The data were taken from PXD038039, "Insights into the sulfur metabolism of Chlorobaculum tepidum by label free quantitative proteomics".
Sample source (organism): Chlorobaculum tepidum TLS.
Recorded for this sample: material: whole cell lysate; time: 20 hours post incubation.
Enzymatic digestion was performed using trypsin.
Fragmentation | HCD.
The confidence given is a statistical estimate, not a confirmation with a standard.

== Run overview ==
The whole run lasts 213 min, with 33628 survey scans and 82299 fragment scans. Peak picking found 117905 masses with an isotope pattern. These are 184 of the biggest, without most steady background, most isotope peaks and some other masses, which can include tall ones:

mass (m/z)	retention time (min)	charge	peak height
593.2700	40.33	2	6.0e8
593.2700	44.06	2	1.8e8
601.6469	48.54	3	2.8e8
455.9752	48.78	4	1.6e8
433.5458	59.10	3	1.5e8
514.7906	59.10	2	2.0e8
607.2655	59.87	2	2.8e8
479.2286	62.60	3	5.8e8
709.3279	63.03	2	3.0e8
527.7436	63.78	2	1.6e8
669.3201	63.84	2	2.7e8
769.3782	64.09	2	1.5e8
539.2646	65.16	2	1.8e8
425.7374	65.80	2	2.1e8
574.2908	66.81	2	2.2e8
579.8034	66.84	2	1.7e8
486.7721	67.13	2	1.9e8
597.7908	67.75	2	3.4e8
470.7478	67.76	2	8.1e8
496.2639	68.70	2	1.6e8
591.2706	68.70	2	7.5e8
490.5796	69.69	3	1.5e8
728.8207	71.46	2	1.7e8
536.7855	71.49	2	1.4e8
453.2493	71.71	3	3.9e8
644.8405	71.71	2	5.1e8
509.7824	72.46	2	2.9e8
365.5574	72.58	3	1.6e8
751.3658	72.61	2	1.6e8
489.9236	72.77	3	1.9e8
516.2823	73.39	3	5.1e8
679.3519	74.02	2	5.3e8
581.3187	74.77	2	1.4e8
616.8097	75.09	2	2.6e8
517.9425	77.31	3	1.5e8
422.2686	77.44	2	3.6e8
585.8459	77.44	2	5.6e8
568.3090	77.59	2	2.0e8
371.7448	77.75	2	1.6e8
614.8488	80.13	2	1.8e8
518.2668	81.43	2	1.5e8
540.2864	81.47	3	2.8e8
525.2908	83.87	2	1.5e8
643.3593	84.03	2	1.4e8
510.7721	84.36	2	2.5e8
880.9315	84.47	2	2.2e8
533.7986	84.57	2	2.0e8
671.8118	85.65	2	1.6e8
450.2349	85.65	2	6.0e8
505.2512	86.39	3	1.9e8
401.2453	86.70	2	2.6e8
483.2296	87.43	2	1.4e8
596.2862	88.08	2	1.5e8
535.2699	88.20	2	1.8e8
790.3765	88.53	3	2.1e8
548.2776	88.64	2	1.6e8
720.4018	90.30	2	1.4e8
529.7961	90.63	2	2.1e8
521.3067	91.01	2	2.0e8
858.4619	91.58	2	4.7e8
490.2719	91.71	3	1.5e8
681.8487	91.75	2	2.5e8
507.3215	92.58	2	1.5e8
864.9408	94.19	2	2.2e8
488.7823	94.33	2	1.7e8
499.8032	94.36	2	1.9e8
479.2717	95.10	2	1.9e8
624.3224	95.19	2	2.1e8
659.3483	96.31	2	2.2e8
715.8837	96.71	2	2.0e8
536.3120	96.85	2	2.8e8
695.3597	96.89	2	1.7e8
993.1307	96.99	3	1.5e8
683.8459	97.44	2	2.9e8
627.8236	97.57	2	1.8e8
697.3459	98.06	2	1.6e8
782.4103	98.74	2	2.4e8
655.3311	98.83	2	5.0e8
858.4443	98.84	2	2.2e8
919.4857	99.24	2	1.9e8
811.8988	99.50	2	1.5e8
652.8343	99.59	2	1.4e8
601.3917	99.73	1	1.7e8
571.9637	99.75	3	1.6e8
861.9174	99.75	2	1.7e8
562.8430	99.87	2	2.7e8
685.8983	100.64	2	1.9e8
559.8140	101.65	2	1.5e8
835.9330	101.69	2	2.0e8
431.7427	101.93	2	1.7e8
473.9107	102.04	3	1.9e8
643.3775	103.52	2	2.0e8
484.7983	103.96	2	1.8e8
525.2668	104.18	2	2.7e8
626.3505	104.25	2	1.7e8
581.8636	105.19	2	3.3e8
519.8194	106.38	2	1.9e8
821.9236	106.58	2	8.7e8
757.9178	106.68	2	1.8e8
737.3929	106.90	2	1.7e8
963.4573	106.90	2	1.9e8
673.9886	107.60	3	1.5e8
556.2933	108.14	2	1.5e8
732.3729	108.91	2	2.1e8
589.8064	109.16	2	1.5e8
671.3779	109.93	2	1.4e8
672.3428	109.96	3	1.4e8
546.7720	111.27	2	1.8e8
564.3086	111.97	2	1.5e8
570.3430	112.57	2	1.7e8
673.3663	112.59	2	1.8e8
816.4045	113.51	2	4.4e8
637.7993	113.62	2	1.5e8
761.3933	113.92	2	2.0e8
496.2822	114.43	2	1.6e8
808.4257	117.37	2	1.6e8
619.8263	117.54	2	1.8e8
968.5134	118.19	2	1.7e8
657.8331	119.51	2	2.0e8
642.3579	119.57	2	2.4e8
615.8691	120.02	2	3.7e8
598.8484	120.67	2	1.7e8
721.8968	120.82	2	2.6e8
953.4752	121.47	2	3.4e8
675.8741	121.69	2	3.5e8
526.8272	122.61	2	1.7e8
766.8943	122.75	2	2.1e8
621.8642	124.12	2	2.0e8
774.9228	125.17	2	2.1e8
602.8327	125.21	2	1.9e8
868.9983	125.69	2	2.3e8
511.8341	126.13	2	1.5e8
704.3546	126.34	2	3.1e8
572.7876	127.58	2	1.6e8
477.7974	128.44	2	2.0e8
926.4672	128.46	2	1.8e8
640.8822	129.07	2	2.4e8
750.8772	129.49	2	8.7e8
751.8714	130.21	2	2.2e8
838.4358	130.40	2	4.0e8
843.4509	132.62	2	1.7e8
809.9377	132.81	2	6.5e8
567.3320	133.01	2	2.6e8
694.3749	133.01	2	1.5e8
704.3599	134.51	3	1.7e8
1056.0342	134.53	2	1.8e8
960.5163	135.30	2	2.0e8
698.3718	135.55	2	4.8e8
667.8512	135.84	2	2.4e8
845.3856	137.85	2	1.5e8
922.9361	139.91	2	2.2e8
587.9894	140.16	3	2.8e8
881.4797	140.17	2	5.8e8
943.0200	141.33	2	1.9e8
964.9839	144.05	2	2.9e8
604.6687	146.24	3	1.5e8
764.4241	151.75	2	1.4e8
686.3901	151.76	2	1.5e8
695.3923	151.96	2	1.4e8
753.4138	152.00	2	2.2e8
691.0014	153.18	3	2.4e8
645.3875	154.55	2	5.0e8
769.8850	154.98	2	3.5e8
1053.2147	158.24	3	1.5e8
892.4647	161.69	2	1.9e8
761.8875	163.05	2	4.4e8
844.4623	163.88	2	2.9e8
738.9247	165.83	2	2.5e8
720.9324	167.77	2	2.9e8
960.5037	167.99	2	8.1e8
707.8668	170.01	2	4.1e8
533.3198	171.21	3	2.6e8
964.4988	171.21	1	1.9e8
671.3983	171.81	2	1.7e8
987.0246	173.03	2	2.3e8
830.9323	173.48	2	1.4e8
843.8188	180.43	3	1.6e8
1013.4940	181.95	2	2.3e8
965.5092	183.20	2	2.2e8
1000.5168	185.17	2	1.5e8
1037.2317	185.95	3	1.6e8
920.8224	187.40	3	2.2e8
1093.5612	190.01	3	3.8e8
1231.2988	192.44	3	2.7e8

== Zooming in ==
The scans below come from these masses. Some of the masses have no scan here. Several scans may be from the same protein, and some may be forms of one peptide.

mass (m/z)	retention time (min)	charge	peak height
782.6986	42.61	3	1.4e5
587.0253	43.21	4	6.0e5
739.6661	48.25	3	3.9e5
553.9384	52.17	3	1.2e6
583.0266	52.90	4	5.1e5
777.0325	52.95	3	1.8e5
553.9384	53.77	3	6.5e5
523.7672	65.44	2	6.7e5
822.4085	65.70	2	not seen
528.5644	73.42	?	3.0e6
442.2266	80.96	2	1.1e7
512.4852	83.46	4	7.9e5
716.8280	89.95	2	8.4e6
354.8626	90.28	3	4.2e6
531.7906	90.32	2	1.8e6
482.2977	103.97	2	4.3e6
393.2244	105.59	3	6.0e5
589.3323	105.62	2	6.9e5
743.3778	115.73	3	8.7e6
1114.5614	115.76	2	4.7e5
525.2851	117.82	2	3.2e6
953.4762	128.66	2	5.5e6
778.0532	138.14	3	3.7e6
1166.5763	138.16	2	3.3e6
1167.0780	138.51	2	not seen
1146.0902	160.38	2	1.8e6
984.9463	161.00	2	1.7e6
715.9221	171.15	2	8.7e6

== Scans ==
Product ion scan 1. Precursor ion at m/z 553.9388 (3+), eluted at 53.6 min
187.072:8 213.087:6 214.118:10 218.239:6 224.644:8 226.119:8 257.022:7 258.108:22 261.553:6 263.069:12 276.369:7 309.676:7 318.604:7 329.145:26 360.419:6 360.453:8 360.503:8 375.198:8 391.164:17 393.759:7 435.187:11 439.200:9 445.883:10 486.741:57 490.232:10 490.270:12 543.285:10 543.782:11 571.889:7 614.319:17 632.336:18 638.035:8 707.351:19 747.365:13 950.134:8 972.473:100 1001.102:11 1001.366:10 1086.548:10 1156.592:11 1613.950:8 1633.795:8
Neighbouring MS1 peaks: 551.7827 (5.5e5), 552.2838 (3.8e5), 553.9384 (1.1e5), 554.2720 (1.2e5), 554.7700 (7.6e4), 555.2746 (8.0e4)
Top hit: VM(ox)DAAALPQDKEAER
Posterior probability: 99%
Close rivals: none close
From: Helicase HerA central domain-containing protein (CT1915, Q8KB74)
Labelled peaks: {"y8": 972.473, "y8++": 486.741, "internal-DAAA": 329.145, "internal-DAA": 258.108, "y13++": 707.351, "y5": 632.336, "y11++": 614.319, "y6": 747.365, "internal-M(ox)D": 263.069, "y10": 1156.592, "y9++ iso1": 543.782, "internal-AAA": 214.118, "y9++": 543.285, "y3": 375.198, "internal-DA": 187.072, "internal-PQ": 226.119}

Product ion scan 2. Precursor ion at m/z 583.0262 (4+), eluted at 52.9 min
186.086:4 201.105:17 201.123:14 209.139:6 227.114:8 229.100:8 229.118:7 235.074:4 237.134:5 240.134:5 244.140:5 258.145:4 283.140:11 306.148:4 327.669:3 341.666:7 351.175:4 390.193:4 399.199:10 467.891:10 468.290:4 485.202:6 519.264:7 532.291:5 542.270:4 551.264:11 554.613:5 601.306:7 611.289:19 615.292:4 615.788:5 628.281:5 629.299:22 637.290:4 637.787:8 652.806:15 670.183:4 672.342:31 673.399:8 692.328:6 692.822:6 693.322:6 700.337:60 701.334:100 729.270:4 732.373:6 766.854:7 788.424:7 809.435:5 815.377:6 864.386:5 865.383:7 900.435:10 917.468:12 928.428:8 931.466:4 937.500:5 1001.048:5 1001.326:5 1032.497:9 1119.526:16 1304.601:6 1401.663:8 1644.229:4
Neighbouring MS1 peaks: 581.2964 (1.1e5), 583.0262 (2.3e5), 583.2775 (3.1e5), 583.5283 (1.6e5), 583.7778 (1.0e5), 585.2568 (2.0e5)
Top hit: SRPSGGSAPMPGQSDEDEQIRK
Posterior probability: 99%
Close rivals: none close
From: Cell division protein FtsZ (ftsZ, Q8KGD8)
Labelled peaks: {"y12++": 701.334, "b8": 700.337, "a8": 672.342, "b7": 629.299, "b7-H2O": 611.289, "internal-PM-CO": 201.105, "y9": 1119.526, "y11++": 652.806, "y7": 917.468, "y9-H2O++": 551.264, "internal-PGQ": 283.140, "b9++": 399.199, "y12+++": 467.891, "y7-NH3": 900.435, "y8": 1032.497, "y5": 673.399, "internal-PM": 229.100, "b2-NH3": 227.114, "b10": 928.428, "y12": 1401.663, "y6": 788.424, "a7": 601.306, "b8-H2O++": 341.666, "y13++": 766.854, "y12-NH3++": 692.822, "y12-NH3++ iso1": 693.322, "y14++": 815.377, "y11": 1304.601, "internal-PGQSD": 485.202, "y12-H2O++": 692.328, "y10-NH3++": 615.788, "b2": 244.140, "internal-GQ": 186.086, "b9-H2O++": 390.193, "b6": 542.270, "b7-H2O++": 306.148, "y10-H2O++": 615.292}

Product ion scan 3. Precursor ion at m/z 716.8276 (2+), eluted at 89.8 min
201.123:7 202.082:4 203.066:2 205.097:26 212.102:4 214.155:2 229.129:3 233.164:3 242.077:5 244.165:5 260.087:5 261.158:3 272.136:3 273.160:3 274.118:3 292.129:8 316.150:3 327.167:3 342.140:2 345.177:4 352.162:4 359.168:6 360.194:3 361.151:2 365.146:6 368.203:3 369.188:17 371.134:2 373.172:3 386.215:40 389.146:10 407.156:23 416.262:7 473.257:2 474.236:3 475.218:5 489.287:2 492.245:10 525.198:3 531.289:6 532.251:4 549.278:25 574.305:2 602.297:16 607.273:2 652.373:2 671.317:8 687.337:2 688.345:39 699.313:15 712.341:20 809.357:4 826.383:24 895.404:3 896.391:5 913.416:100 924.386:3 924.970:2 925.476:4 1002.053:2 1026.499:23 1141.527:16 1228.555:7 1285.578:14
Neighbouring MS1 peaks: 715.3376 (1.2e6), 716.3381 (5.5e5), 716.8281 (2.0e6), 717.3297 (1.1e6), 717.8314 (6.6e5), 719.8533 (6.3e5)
Top hit: FGSDISNYYPNR
Posterior probability: 99%
Close rivals: none close
From: Helicase HerA central domain-containing protein (CT1915, Q8KB74)
Labelled peaks: {"y7": 913.416, "y3": 386.215, "b2": 205.097, "y4": 549.278, "y6": 826.383, "y8": 1026.499, "b4": 407.156, "y5": 712.341, "y3-NH3": 369.188, "y9": 1141.527, "y11": 1285.578, "b4-H2O": 389.146, "b3": 292.129, "internal-IS": 201.123, "y10": 1228.555, "internal-SNY": 365.146, "y7-NH3": 896.391, "internal-GSD": 260.087, "internal-GSD-H2O": 242.077, "y4-NH3": 532.251, "internal-SN": 202.082, "y6-NH3": 809.357, "internal-PN": 212.102, "internal-GSDI": 373.172, "b3-H2O": 274.118, "y3-H2O": 368.203, "y7-H2O": 895.404, "y2-NH3": 272.136, "internal-SDI": 316.150, "internal-SD": 203.066, "b6": 607.273}

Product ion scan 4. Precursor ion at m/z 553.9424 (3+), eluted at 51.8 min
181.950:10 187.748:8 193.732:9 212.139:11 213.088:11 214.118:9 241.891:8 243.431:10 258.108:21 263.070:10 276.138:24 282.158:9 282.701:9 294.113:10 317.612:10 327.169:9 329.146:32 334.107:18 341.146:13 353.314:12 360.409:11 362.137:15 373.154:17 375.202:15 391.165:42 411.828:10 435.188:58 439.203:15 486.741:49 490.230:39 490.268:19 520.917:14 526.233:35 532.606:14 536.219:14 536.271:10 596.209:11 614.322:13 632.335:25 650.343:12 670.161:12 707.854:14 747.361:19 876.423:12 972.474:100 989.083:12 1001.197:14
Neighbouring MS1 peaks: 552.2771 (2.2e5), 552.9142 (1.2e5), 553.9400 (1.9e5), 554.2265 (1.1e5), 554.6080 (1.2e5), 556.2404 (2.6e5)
Same precursor as scan 1, but 2 min earlier. Shared peaks include scan 1's y3, y5, y6, y8, y8++ and y11++.
Top hit: VM(ox)DAAALPQDKEAER
Posterior probability: 90%
Close rivals: none close
From: Helicase HerA central domain-containing protein (CT1915, Q8KB74)
Labelled peaks: {"y8": 972.474, "y8++": 486.741, "internal-DAAA": 329.146, "y5": 632.335, "internal-DAA": 258.108, "y6": 747.361, "internal-M(ox)DA": 334.107, "y3": 375.202, "b3": 362.137, "precursor-CH4SO+++": 532.606, "y14+++": 520.917, "internal-PQD": 341.146, "y11++": 614.322, "internal-AAA": 214.118}

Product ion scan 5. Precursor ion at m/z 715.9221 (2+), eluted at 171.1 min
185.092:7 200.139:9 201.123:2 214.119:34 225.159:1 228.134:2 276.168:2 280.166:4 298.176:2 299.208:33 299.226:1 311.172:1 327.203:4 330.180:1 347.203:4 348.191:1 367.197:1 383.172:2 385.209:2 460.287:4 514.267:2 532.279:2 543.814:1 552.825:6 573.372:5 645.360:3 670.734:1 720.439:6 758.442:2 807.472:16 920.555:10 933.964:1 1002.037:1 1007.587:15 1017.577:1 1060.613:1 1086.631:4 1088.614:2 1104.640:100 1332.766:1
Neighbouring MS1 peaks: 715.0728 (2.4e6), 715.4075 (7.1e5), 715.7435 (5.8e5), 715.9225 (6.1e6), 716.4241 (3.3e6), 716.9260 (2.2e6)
Top hit: VGGIPSLSFLIATR
Posterior probability: 99%
Close rivals: none close
From: Helicase HerA central domain-containing protein (CT1915, Q8KB74)
Labelled peaks: {"y10": 1104.640, "b3": 214.119, "a4": 299.208, "y7": 807.472, "y9": 1007.587, "y8": 920.555, "internal-PS": 185.092, "y6": 720.439, "y10++": 552.825, "y5": 573.372, "y10-H2O": 1086.631, "b4": 327.203, "y3": 347.203, "y4": 460.287, "internal-IPS-H2O": 280.166, "internal-PSLSFL": 645.360, "internal-GGI": 228.134, "internal-IPS": 298.176, "internal-PSLS": 385.209, "internal-SL": 201.123, "y2": 276.168, "internal-PSLSF": 532.279, "internal-LSF": 348.191, "y3-NH3": 330.180, "y10-H2O++": 543.814}

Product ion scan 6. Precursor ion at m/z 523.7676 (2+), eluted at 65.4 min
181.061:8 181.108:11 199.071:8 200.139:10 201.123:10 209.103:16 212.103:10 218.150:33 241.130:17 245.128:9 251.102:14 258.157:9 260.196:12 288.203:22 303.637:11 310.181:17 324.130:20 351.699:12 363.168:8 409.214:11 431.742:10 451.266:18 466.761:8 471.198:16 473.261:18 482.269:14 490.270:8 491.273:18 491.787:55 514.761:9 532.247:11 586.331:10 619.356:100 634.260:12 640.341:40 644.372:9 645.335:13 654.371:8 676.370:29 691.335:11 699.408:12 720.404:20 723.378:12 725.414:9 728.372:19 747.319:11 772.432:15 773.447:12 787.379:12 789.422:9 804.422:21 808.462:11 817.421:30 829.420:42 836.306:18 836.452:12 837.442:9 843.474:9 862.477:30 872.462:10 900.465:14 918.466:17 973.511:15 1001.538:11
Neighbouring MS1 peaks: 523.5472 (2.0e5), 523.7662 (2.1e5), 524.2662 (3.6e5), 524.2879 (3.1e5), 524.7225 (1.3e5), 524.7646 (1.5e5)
Top hit: GATD(-h2o)TPAYLR
Posterior probability: 85%
Close rivals: none close
From: Cell division protein FtsZ (ftsZ, Q8KGD8)
Labelled peaks: {"y5": 619.356, "y7": 817.421, "y2": 288.203, "y6": 720.404, "y3": 451.266, "y5++": 310.181, "y8": 918.466, "y8-H2O": 900.465, "y6-H2O++": 351.699, "y7++": 409.214, "b3-H2O": 212.103, "precursor-H2O++": 514.761}

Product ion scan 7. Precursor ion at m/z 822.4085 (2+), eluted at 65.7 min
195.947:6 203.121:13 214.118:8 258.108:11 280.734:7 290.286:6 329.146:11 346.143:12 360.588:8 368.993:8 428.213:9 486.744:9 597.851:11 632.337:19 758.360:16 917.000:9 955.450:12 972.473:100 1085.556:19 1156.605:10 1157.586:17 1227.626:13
Compared with scan 1, the neutral mass is about 15.99 Da lighter. Recurring here: that scan's y5, y8, y8++ and y10.
Top hit: VMDAAALPQDKEAER
Posterior probability: 90%
Close rivals: none close
From: Helicase HerA central domain-containing protein (CT1915, Q8KB74)
Labelled peaks: {"y8": 972.473, "y5": 632.337, "y9": 1085.556, "a2": 203.121, "y11": 1227.626, "y8-NH3": 955.450, "b3": 346.143, "internal-DAA": 258.108, "internal-DAAA": 329.146, "y10": 1156.605, "y8++": 486.744, "internal-AAA": 214.118}

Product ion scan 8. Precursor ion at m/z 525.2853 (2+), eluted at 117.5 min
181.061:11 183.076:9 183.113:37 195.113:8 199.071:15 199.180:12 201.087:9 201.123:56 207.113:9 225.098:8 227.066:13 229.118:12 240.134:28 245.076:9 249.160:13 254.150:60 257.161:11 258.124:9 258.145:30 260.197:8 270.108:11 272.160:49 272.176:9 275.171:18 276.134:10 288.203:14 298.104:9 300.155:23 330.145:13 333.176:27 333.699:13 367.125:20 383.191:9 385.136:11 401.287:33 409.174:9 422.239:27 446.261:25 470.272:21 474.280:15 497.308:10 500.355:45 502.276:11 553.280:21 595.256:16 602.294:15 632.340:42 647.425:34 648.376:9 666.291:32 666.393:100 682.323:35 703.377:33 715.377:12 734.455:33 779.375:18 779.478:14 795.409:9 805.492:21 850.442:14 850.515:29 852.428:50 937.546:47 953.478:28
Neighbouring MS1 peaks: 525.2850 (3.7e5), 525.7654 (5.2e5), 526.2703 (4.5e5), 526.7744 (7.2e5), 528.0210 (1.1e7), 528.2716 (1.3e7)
Top hit: EDASFVLLR
Posterior probability: 99%
Close rivals: none close
From: Helicase HerA central domain-containing protein (CT1915, Q8KB74)
Labelled peaks: {"y4": 500.355, "y5": 647.425, "y6": 734.455, "y3": 401.287, "y7": 805.492, "y2": 288.203, "b2-H2O": 227.066, "b4-H2O": 385.136, "b3-H2O": 298.104, "b2": 245.076}
Further peaks fit a co-eluting peptide: EAFAWLGEK (2+), giving b2 201.087, y3 333.176, y4 446.261, y5 632.340, y6 703.377, y7 850.442

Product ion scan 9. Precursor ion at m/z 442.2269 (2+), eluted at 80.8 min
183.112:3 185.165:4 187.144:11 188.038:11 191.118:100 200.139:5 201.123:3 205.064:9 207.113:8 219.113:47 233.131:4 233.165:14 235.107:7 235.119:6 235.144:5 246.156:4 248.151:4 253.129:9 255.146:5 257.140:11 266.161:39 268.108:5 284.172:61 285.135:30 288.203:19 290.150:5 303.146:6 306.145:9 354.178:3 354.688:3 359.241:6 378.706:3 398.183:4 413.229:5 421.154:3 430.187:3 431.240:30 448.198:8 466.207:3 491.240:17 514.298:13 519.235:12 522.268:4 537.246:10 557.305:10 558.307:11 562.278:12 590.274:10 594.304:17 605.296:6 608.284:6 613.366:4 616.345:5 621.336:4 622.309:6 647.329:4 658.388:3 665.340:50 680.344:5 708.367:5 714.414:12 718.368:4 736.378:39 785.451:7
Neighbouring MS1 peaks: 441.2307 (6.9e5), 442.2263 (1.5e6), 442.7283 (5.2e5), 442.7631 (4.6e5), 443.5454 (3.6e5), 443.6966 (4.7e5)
Top hit: none found

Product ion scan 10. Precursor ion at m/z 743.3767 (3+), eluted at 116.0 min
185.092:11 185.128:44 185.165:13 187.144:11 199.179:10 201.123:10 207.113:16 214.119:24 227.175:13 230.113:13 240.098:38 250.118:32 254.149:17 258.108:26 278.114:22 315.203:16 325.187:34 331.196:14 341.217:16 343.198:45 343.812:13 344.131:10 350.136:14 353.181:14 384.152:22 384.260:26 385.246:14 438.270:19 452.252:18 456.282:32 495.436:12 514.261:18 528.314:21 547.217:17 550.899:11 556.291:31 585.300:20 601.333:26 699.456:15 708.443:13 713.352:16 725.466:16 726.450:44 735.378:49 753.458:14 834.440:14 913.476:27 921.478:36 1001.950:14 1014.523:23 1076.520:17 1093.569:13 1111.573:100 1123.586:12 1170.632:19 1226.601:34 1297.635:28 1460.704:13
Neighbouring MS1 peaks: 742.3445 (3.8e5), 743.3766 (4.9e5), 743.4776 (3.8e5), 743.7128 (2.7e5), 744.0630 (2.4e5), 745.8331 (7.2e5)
Top hit: ALEQIVNYADPTSIQAHTEK
Posterior probability: 99%
Close rivals: none close
From: Helicase HerA central domain-containing protein (CT1915, Q8KB74)
Labelled peaks: {"y10": 1111.573, "b2": 185.128, "y11": 1226.601, "y10++": 556.291, "y12": 1297.635, "y8": 913.476, "y9": 1014.523, "y5": 585.300, "y4": 514.261, "internal-QIV": 341.217, "y6": 713.352, "internal-YAD": 350.136, "y10-H2O": 1093.569, "y13": 1460.704}

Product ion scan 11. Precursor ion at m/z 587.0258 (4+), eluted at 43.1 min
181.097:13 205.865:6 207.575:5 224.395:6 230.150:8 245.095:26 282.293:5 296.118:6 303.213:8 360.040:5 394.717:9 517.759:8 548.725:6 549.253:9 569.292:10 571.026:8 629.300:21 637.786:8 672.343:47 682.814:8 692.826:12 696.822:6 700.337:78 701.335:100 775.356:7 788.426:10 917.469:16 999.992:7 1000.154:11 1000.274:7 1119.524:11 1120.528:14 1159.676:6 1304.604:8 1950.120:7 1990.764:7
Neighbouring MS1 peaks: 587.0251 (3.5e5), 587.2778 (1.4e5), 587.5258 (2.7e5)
Compared with scan 2, the neutral mass is about 16.00 Da heavier. Shared peaks include scan 2's b7, b8, y6, y7, y9, y11 and y12++.
Top hit: SRPSGGSAPM(ox)PGQSDEDEQIRK
Posterior probability: 90%
Close rivals: none close
From: Cell division protein FtsZ (ftsZ, Q8KGD8)
Labelled peaks: {"y12++": 701.335, "b8": 700.337, "a8": 672.343, "internal-PM(ox)": 245.095, "b7": 629.300, "y7": 917.469, "y21-H2O++": 1120.528, "y12-NH3++": 692.826, "y9": 1119.524, "y6": 788.426, "y14+++": 549.253, "y6++": 394.717, "precursor-CH4SO++++": 571.026, "y2": 303.213, "y11": 1304.604}

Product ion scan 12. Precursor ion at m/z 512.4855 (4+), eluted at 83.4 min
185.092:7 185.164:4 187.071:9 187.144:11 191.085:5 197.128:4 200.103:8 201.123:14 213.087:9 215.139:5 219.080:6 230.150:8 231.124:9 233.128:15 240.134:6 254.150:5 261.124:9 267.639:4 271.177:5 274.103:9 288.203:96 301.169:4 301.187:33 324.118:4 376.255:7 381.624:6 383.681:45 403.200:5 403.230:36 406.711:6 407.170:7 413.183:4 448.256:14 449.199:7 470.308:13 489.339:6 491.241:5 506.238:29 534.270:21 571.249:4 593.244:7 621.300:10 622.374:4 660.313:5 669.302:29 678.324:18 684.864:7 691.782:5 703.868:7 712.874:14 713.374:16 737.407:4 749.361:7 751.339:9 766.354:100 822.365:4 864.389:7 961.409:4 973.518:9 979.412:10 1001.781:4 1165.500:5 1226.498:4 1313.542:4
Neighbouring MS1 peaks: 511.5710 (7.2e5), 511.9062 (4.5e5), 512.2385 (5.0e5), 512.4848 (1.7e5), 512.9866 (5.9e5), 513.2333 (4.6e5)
Top hit: ISGETEKHWDDAGSMDLR
Posterior probability: 99%
Close rivals: none close
From: Helicase HerA central domain-containing protein (CT1915, Q8KB74)
Labelled peaks: {"y2": 288.203, "y3": 403.230, "y4": 534.270, "y6": 678.324, "b2": 201.123, "y5": 621.300, "y9": 979.412, "internal-SGE": 274.103, "a3": 230.150, "y8": 864.389, "y7": 749.361, "b3-H2O": 240.134, "y10": 1165.500, "y2-NH3": 271.177, "y6-H2O": 660.313, "y4++": 267.639, "y9-H2O": 961.409, "y14-NH3++": 822.365}

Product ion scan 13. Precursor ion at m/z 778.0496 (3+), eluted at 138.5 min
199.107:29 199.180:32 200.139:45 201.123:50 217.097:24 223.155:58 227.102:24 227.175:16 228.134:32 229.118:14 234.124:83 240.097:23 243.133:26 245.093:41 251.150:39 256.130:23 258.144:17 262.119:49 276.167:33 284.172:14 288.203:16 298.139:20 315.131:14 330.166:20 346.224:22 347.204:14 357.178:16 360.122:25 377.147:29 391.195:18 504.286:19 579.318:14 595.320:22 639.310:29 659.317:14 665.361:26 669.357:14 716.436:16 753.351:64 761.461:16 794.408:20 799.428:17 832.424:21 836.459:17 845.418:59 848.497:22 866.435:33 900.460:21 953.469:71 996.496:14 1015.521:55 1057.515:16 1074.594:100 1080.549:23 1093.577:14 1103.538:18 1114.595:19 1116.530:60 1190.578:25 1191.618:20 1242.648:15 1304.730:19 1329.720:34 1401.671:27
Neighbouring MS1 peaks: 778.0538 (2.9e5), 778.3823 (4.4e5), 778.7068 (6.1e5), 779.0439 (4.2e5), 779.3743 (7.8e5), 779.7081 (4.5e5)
Top hit: LIQADQYVGDIYSINYETAR
Posterior probability: 99%
Close rivals: none close
From: Helicase HerA central domain-containing protein (CT1915, Q8KB74)
Labelled peaks: {"y8": 953.469, "y6": 753.351, "y9": 1116.530, "y7": 866.435, "a2": 199.180, "y5": 639.310, "y12": 1401.671, "b7": 832.424, "b10": 1103.538, "internal-QYV": 391.195, "b2": 227.175, "internal-QAD": 315.131, "y3": 347.204, "b6": 669.357}

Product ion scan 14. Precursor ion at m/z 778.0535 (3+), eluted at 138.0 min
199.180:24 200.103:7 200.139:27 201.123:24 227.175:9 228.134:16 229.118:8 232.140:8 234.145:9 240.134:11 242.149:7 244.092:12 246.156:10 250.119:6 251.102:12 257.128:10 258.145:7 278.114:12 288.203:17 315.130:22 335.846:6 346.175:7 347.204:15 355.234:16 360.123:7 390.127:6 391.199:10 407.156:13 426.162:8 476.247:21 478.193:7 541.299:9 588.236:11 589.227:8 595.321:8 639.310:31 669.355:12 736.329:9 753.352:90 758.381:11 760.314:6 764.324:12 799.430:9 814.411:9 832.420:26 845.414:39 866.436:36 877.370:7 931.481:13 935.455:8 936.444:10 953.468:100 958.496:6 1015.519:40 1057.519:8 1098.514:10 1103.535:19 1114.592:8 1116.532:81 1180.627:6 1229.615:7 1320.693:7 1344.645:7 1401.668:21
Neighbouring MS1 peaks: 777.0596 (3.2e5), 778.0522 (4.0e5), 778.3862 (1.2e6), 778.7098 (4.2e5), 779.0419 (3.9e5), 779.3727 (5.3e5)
Same precursor as scan 13. Recurring here: scan 13's b10, y3, y5, y6, y7, y8, y9 and y12.
Top hit: LIQADQYVGDIYSINYETAR
Posterior probability: 99%
Close rivals: none close
From: Helicase HerA central domain-containing protein (CT1915, Q8KB74)
Labelled peaks: {"y8": 953.468, "y6": 753.352, "y9": 1116.532, "y7": 866.436, "y5": 639.310, "internal-IN-CO": 200.139, "b7": 832.420, "a2": 199.180, "internal-SI": 201.123, "internal-QAD": 315.130, "y4": 476.247, "y12": 1401.668, "b10": 1103.535, "internal-IN": 228.134, "b3": 355.234, "y3": 347.204, "internal-DQY": 407.156, "b8": 931.481, "b6": 669.355, "internal-DQ": 244.092, "internal-NY": 278.114, "internal-YS": 251.102, "internal-QYV": 391.199, "y2": 246.156, "y8-NH3": 936.444, "y9-H2O": 1098.514, "y6-NH3": 736.329, "b2": 227.175, "b5": 541.299, "b7-H2O": 814.411, "y8-H2O": 935.455, "internal-DI": 229.118, "internal-ADQY": 478.193, "internal-IQ": 242.149, "y11": 1344.645, "y10": 1229.615, "internal-QA": 200.103, "internal-NY-CO": 250.119}

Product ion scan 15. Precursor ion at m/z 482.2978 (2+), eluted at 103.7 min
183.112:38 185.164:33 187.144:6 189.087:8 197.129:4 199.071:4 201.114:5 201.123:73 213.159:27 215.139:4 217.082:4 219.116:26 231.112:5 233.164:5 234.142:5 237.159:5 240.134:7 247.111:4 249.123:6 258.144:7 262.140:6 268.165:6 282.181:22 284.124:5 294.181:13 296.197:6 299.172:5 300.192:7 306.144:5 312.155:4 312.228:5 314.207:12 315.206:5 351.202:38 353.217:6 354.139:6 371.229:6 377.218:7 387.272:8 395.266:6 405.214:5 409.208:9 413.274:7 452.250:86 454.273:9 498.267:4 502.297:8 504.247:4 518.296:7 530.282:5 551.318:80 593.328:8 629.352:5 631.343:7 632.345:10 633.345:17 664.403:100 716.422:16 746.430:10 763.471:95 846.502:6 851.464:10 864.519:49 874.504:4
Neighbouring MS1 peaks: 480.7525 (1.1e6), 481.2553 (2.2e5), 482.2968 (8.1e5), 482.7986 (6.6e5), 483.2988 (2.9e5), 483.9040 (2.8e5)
Top hit: VTVIVTGFK
Posterior probability: 99%
Close rivals: none close
From: Cell division protein FtsZ (ftsZ, Q8KGD8)
Labelled peaks: {"y6": 664.403, "y7": 763.471, "y4": 452.250, "y5": 551.318, "b2": 201.123, "y8": 864.519, "y3": 351.202, "b2-H2O": 183.112, "internal-VI-CO": 185.164, "internal-VI": 213.159, "b3-H2O": 282.181, "y2": 294.181, "internal-TVI": 314.207, "internal-VTG": 258.144, "internal-VTG-H2O": 240.134, "b3": 300.192, "b4": 413.274, "internal-TVI-H2O": 296.197, "b4-H2O": 395.266, "y8-H2O": 846.502, "internal-IVTG": 371.229, "internal-VTGF": 405.214, "internal-TGF": 306.144, "internal-VIV": 312.228}

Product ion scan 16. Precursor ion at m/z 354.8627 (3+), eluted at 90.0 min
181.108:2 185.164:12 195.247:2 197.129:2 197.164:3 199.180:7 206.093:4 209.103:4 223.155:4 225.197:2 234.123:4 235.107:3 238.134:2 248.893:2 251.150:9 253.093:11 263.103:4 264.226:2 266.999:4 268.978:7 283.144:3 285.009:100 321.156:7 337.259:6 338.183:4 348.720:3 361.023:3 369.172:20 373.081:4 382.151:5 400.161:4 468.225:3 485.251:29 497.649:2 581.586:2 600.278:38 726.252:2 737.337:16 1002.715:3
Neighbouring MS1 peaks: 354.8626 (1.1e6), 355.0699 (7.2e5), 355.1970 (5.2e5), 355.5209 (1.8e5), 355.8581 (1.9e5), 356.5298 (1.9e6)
Top hit: VIIHDFYR
Posterior probability: 99%
Close rivals: none close
From: Helicase HerA central domain-containing protein (CT1915, Q8KB74)
Labelled peaks: {"y4": 600.278, "y3": 485.251, "y5++": 369.172, "y5": 737.337, "a2": 185.164, "y2-NH3": 321.156, "internal-HDF": 400.161, "y2": 338.183, "y3-NH3": 468.225}

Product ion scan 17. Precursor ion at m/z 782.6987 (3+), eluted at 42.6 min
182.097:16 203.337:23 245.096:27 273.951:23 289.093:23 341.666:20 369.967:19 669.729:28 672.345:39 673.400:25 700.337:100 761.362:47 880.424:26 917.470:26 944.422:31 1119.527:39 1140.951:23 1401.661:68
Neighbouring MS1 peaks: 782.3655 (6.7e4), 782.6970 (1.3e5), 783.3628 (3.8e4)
Top hit: SRPSGGSAPM(ox)PGQSDEDEQIRK selected as M+1
Posterior probability: 60%
Close rivals: none close
From: Cell division protein FtsZ (ftsZ, Q8KGD8), if the peptide is right
Labelled peaks: {"b8": 700.337, "y12": 1401.661, "y9": 1119.527, "a8": 672.345, "b10": 944.422, "internal-PM(ox)": 245.096, "y7": 917.470, "b10-CH4SO": 880.424, "y5": 673.400, "b8-H2O++": 341.666}

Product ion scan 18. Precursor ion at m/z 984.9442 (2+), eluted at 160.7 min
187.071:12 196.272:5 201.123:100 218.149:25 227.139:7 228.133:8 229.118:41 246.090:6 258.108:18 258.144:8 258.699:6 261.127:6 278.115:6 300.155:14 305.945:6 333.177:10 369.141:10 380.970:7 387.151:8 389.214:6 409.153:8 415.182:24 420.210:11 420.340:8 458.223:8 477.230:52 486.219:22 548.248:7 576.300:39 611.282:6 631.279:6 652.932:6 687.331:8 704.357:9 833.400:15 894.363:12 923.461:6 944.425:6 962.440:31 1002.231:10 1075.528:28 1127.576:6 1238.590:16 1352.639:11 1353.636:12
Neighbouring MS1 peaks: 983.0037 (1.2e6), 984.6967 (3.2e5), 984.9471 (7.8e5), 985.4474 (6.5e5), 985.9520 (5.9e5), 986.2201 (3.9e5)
Top hit: DIADAMNYIEEQVGSDAK
Posterior probability: 99%
Close rivals: none close
From: Cell division protein FtsZ (ftsZ, Q8KGD8)
Labelled peaks: {"a2": 201.123, "y5": 477.230, "b2": 229.118, "y6": 576.300, "y9": 962.440, "y10": 1075.528, "y2": 218.149, "b4": 415.182, "b5": 486.219, "internal-EQ": 258.108, "y11": 1238.590, "y8": 833.400, "b3": 300.155, "internal-AD": 187.071, "b8": 894.363, "y12 iso1": 1353.636, "y12": 1352.639, "y4": 420.210, "y3": 333.177, "internal-EEQ-H2O": 369.141, "y7": 704.357, "internal-MNY": 409.153, "internal-QV": 228.133, "a5": 458.223, "y7-NH3": 687.331, "internal-EEQ": 387.151, "internal-MN": 246.090, "y11-NH3++": 611.282, "internal-NY": 278.115, "y9-H2O": 944.425}

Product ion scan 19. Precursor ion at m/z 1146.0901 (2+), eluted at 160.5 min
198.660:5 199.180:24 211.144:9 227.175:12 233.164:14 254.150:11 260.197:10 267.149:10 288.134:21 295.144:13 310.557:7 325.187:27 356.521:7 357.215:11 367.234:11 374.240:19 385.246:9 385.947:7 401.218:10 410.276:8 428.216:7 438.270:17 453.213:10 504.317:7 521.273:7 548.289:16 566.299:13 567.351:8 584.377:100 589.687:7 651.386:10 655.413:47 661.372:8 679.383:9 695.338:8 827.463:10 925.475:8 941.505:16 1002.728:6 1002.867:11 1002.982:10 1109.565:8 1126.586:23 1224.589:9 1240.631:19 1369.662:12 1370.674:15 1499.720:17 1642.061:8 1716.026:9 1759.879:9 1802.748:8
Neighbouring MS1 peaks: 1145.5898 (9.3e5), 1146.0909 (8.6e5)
Top hit: IIGTFFLEENGQNGDAPLNLK selected as M+1
Posterior probability: 95%
Close rivals: IIGTFFLEEN(deam)GQNGDAPLNLK, probability 5%
From: Helicase HerA central domain-containing protein (CT1915, Q8KB74)
Labelled peaks, assuming the first: {"y5": 584.377, "y6": 655.413, "internal-PLN": 325.187, "a2": 199.180, "y11": 1126.586, "y3": 374.240, "y12": 1240.631, "internal-PLNL": 438.270, "y9": 941.505, "y13 iso1": 1370.674, "internal-FF": 295.144, "b2": 227.175, "y13": 1369.662, "b4-H2O": 367.234, "y3-NH3": 357.215, "y2": 260.197, "internal-FF-CO": 267.149, "y8": 827.463, "a6": 651.386, "internal-GTFF": 453.213, "internal-PL": 211.144, "b4": 385.246, "b6": 679.383, "b6-H2O": 661.372, "y11-NH3": 1109.565, "y5-NH3": 567.351}

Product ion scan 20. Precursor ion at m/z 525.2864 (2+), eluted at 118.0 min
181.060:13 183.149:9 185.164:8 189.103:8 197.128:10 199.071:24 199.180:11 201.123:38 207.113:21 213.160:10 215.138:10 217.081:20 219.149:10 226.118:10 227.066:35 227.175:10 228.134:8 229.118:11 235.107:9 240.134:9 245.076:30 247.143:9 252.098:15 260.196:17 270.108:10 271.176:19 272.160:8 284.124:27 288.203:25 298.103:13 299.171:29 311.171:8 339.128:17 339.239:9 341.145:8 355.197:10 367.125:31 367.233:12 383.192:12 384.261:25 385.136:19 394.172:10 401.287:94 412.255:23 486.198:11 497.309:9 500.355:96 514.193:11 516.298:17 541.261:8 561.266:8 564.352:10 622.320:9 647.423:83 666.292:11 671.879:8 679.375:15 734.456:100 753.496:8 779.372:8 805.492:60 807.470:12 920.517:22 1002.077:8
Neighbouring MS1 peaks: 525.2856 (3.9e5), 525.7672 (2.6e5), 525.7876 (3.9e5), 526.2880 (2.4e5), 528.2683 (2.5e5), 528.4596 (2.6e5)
Same precursor as scan 8. Shared peaks include that scan's b2, y2, y3, y4, y5, y6 and y7.
Top hit: EDASFVLLR
Posterior probability: 99%
Close rivals: none close
From: Helicase HerA central domain-containing protein (CT1915, Q8KB74)
Labelled peaks: {"y6": 734.456, "y4": 500.355, "y3": 401.287, "y5": 647.423, "y7": 805.492, "b2-H2O": 227.066, "b2": 245.076, "y2": 288.203, "y3-NH3": 384.261, "y8": 920.517, "internal-SF-CO": 207.113, "a2": 217.081, "b4-H2O": 385.136, "y2-NH3": 271.176, "b3-H2O": 298.103, "internal-LL-CO": 199.180, "internal-VL": 213.160, "internal-LL": 227.175, "internal-FV-CO": 219.149, "internal-SF": 235.107, "internal-FV": 247.143, "internal-VL-CO": 185.164}

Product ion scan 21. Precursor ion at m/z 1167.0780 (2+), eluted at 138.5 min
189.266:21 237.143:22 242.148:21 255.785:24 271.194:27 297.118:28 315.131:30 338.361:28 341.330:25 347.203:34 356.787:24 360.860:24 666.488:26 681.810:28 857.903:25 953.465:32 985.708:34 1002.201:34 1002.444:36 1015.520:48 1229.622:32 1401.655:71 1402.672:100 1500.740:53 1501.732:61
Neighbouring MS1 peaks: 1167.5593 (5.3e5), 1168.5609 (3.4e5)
Top hit: LIQADQYVGDIYSINYETAR selected as M+1
Posterior probability: 90%
Close rivals: none close
From: Helicase HerA central domain-containing protein (CT1915, Q8KB74)
Labelled peaks: {"y12": 1401.655, "y13 iso1": 1501.732, "y13": 1500.740, "y3": 347.203, "y8": 953.465, "y10": 1229.622, "internal-QAD": 315.131}

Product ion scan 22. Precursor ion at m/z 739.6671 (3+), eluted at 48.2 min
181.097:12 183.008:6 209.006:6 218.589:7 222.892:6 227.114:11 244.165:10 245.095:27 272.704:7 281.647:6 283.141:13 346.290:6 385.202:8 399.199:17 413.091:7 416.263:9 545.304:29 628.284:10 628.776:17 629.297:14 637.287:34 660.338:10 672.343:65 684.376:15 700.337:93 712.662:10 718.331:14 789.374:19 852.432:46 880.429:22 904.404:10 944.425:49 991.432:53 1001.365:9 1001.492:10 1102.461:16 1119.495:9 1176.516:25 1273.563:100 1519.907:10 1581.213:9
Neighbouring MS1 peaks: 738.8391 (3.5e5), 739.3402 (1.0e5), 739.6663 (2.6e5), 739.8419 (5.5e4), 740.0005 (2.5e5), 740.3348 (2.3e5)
Relative to scan 11, the neutral mass is about 128.09 Da lighter. Shared peaks include scan 11's b7 and b8. Moved by the same mass, divided by the ion's charge: that scan's y6 to 660.338 (y5 here), y7 to 789.374 (y6 here), y9 to 991.432 (y8 here), y11 to 1176.516 (y10 here), y12++ to 637.287 (y11++ here).
Top hit: SRPSGGSAPM(ox)PGQSDEDEQIR
Posterior probability: 99%
Close rivals: none close
From: Cell division protein FtsZ (ftsZ, Q8KGD8)
Labelled peaks: {"y11": 1273.563, "b8": 700.337, "a8": 672.343, "y8": 991.432, "b10": 944.425, "y11++": 637.287, "y4": 545.304, "internal-PM(ox)": 245.095, "y10": 1176.516, "b10-CH4SO": 880.429, "y6": 789.374, "y11-NH3++": 628.776, "b9++": 399.199, "y9-NH3": 1102.461, "b7": 629.297, "precursor-CH4SO+++": 718.331, "internal-PGQ": 283.141, "b2-NH3": 227.114, "y7": 904.404, "y11-H2O++": 628.284, "y5": 660.338, "y3": 416.263, "y9": 1119.495}

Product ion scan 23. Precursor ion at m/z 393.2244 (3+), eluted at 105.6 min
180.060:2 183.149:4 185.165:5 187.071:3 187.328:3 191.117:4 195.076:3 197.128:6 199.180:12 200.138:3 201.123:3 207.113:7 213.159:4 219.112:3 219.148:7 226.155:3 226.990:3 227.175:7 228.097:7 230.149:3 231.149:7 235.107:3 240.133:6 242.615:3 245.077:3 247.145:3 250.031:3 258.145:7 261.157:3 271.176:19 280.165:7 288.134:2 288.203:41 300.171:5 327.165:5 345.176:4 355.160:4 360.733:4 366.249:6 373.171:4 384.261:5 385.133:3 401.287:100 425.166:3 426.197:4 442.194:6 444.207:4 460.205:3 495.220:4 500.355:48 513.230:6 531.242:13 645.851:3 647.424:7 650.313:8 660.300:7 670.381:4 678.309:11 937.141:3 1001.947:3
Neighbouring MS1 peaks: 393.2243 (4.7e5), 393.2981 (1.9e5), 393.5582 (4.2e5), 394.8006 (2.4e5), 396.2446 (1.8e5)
Compared with scan 20, this peptide measures about 128.09 Da heavier. The peaks in common include scan 20's y2, y3, y4 and y5. Shifted by that mass: that scan's b2 to 373.171 (b3 here).
Top hit: KEDASFVLLR
Posterior probability: 99%
Close rivals: none close
From: Helicase HerA central domain-containing protein (CT1915, Q8KB74)
Labelled peaks: {"y3": 401.287, "y4": 500.355, "y2": 288.203, "y2-NH3": 271.176, "b5": 531.242, "internal-LL-CO": 199.180, "b6": 678.309, "a6": 650.313, "y5": 647.424, "b6-H2O": 660.300, "internal-SF-CO": 207.113, "internal-LL": 227.175, "b2": 258.145, "internal-FV-CO": 219.148, "b2-H2O": 240.133, "b5-H2O": 513.230, "internal-VL-CO": 185.165, "y3-NH3": 384.261, "internal-VL": 213.159, "b3": 373.171, "b4-H2O": 426.197, "a3": 345.176, "b4": 444.207, "b3-H2O": 355.160, "internal-DA": 187.071, "internal-FV": 247.145, "a2": 230.149, "internal-ED": 245.077, "internal-SF": 235.107}

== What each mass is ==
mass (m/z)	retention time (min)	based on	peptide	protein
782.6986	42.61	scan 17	SRPSGGSAPM(ox)PGQSDEDEQIRK selected as M+1 (uncertain)	ftsZ, if the peptide is right
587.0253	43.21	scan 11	SRPSGGSAPM(ox)PGQSDEDEQIRK	ftsZ
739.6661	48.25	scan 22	SRPSGGSAPM(ox)PGQSDEDEQIR	ftsZ
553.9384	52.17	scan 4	VM(ox)DAAALPQDKEAER	Helicase HerA central domain-containing protein (Q8KB74)
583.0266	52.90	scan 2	SRPSGGSAPMPGQSDEDEQIRK	ftsZ
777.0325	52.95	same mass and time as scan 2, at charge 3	SRPSGGSAPMPGQSDEDEQIRK	ftsZ
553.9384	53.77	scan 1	VM(ox)DAAALPQDKEAER	Helicase HerA central domain-containing protein (Q8KB74)
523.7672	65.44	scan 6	GATD(-h2o)TPAYLR	ftsZ
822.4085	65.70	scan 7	VMDAAALPQDKEAER	Helicase HerA central domain-containing protein (Q8KB74)
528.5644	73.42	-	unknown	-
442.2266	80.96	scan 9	unknown	-
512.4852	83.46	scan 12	ISGETEKHWDDAGSMDLR	Helicase HerA central domain-containing protein (Q8KB74)
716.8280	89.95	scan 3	FGSDISNYYPNR	Helicase HerA central domain-containing protein (Q8KB74)
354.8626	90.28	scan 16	VIIHDFYR	Helicase HerA central domain-containing protein (Q8KB74)
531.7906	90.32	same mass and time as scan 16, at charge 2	VIIHDFYR	Helicase HerA central domain-containing protein (Q8KB74)
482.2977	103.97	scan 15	VTVIVTGFK	ftsZ
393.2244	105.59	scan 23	KEDASFVLLR	Helicase HerA central domain-containing protein (Q8KB74)
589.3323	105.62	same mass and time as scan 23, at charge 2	KEDASFVLLR	Helicase HerA central domain-containing protein (Q8KB74)
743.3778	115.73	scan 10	ALEQIVNYADPTSIQAHTEK	Helicase HerA central domain-containing protein (Q8KB74)
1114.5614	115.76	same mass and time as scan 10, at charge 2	ALEQIVNYADPTSIQAHTEK	Helicase HerA central domain-containing protein (Q8KB74)
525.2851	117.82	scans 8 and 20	EDASFVLLR	Helicase HerA central domain-containing protein (Q8KB74)
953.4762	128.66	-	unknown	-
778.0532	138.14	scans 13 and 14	LIQADQYVGDIYSINYETAR	Helicase HerA central domain-containing protein (Q8KB74)
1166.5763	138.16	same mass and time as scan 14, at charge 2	LIQADQYVGDIYSINYETAR	Helicase HerA central domain-containing protein (Q8KB74)
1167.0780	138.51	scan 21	LIQADQYVGDIYSINYETAR selected as M+1	Helicase HerA central domain-containing protein (Q8KB74)
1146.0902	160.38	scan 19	IIGTFFLEENGQNGDAPLNLK selected as M+1	Helicase HerA central domain-containing protein (Q8KB74)
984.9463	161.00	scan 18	DIADAMNYIEEQVGSDAK	ftsZ
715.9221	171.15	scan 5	VGGIPSLSFLIATR	Helicase HerA central domain-containing protein (Q8KB74)

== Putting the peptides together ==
- Scans 1, 3, 4, 5, 7, 8, 10, 12, 13, 14, 16, 19, 20, 21 and 23: 10 peptides of Helicase HerA central domain-containing protein (CT1915, Q8KB74). These scans cover residues 26-53, 56-69, 81-105, 114-131, 145-177 and 188-207 of its 701 residues.
- Scans 2, 6, 11, 15, 18 and 22: 5 peptides of Cell division protein FtsZ (ftsZ, Q8KGD8). These scans cover residues 279-296, 313-321 and 395-426 of its 434 residues. Scan 17 may belong here too.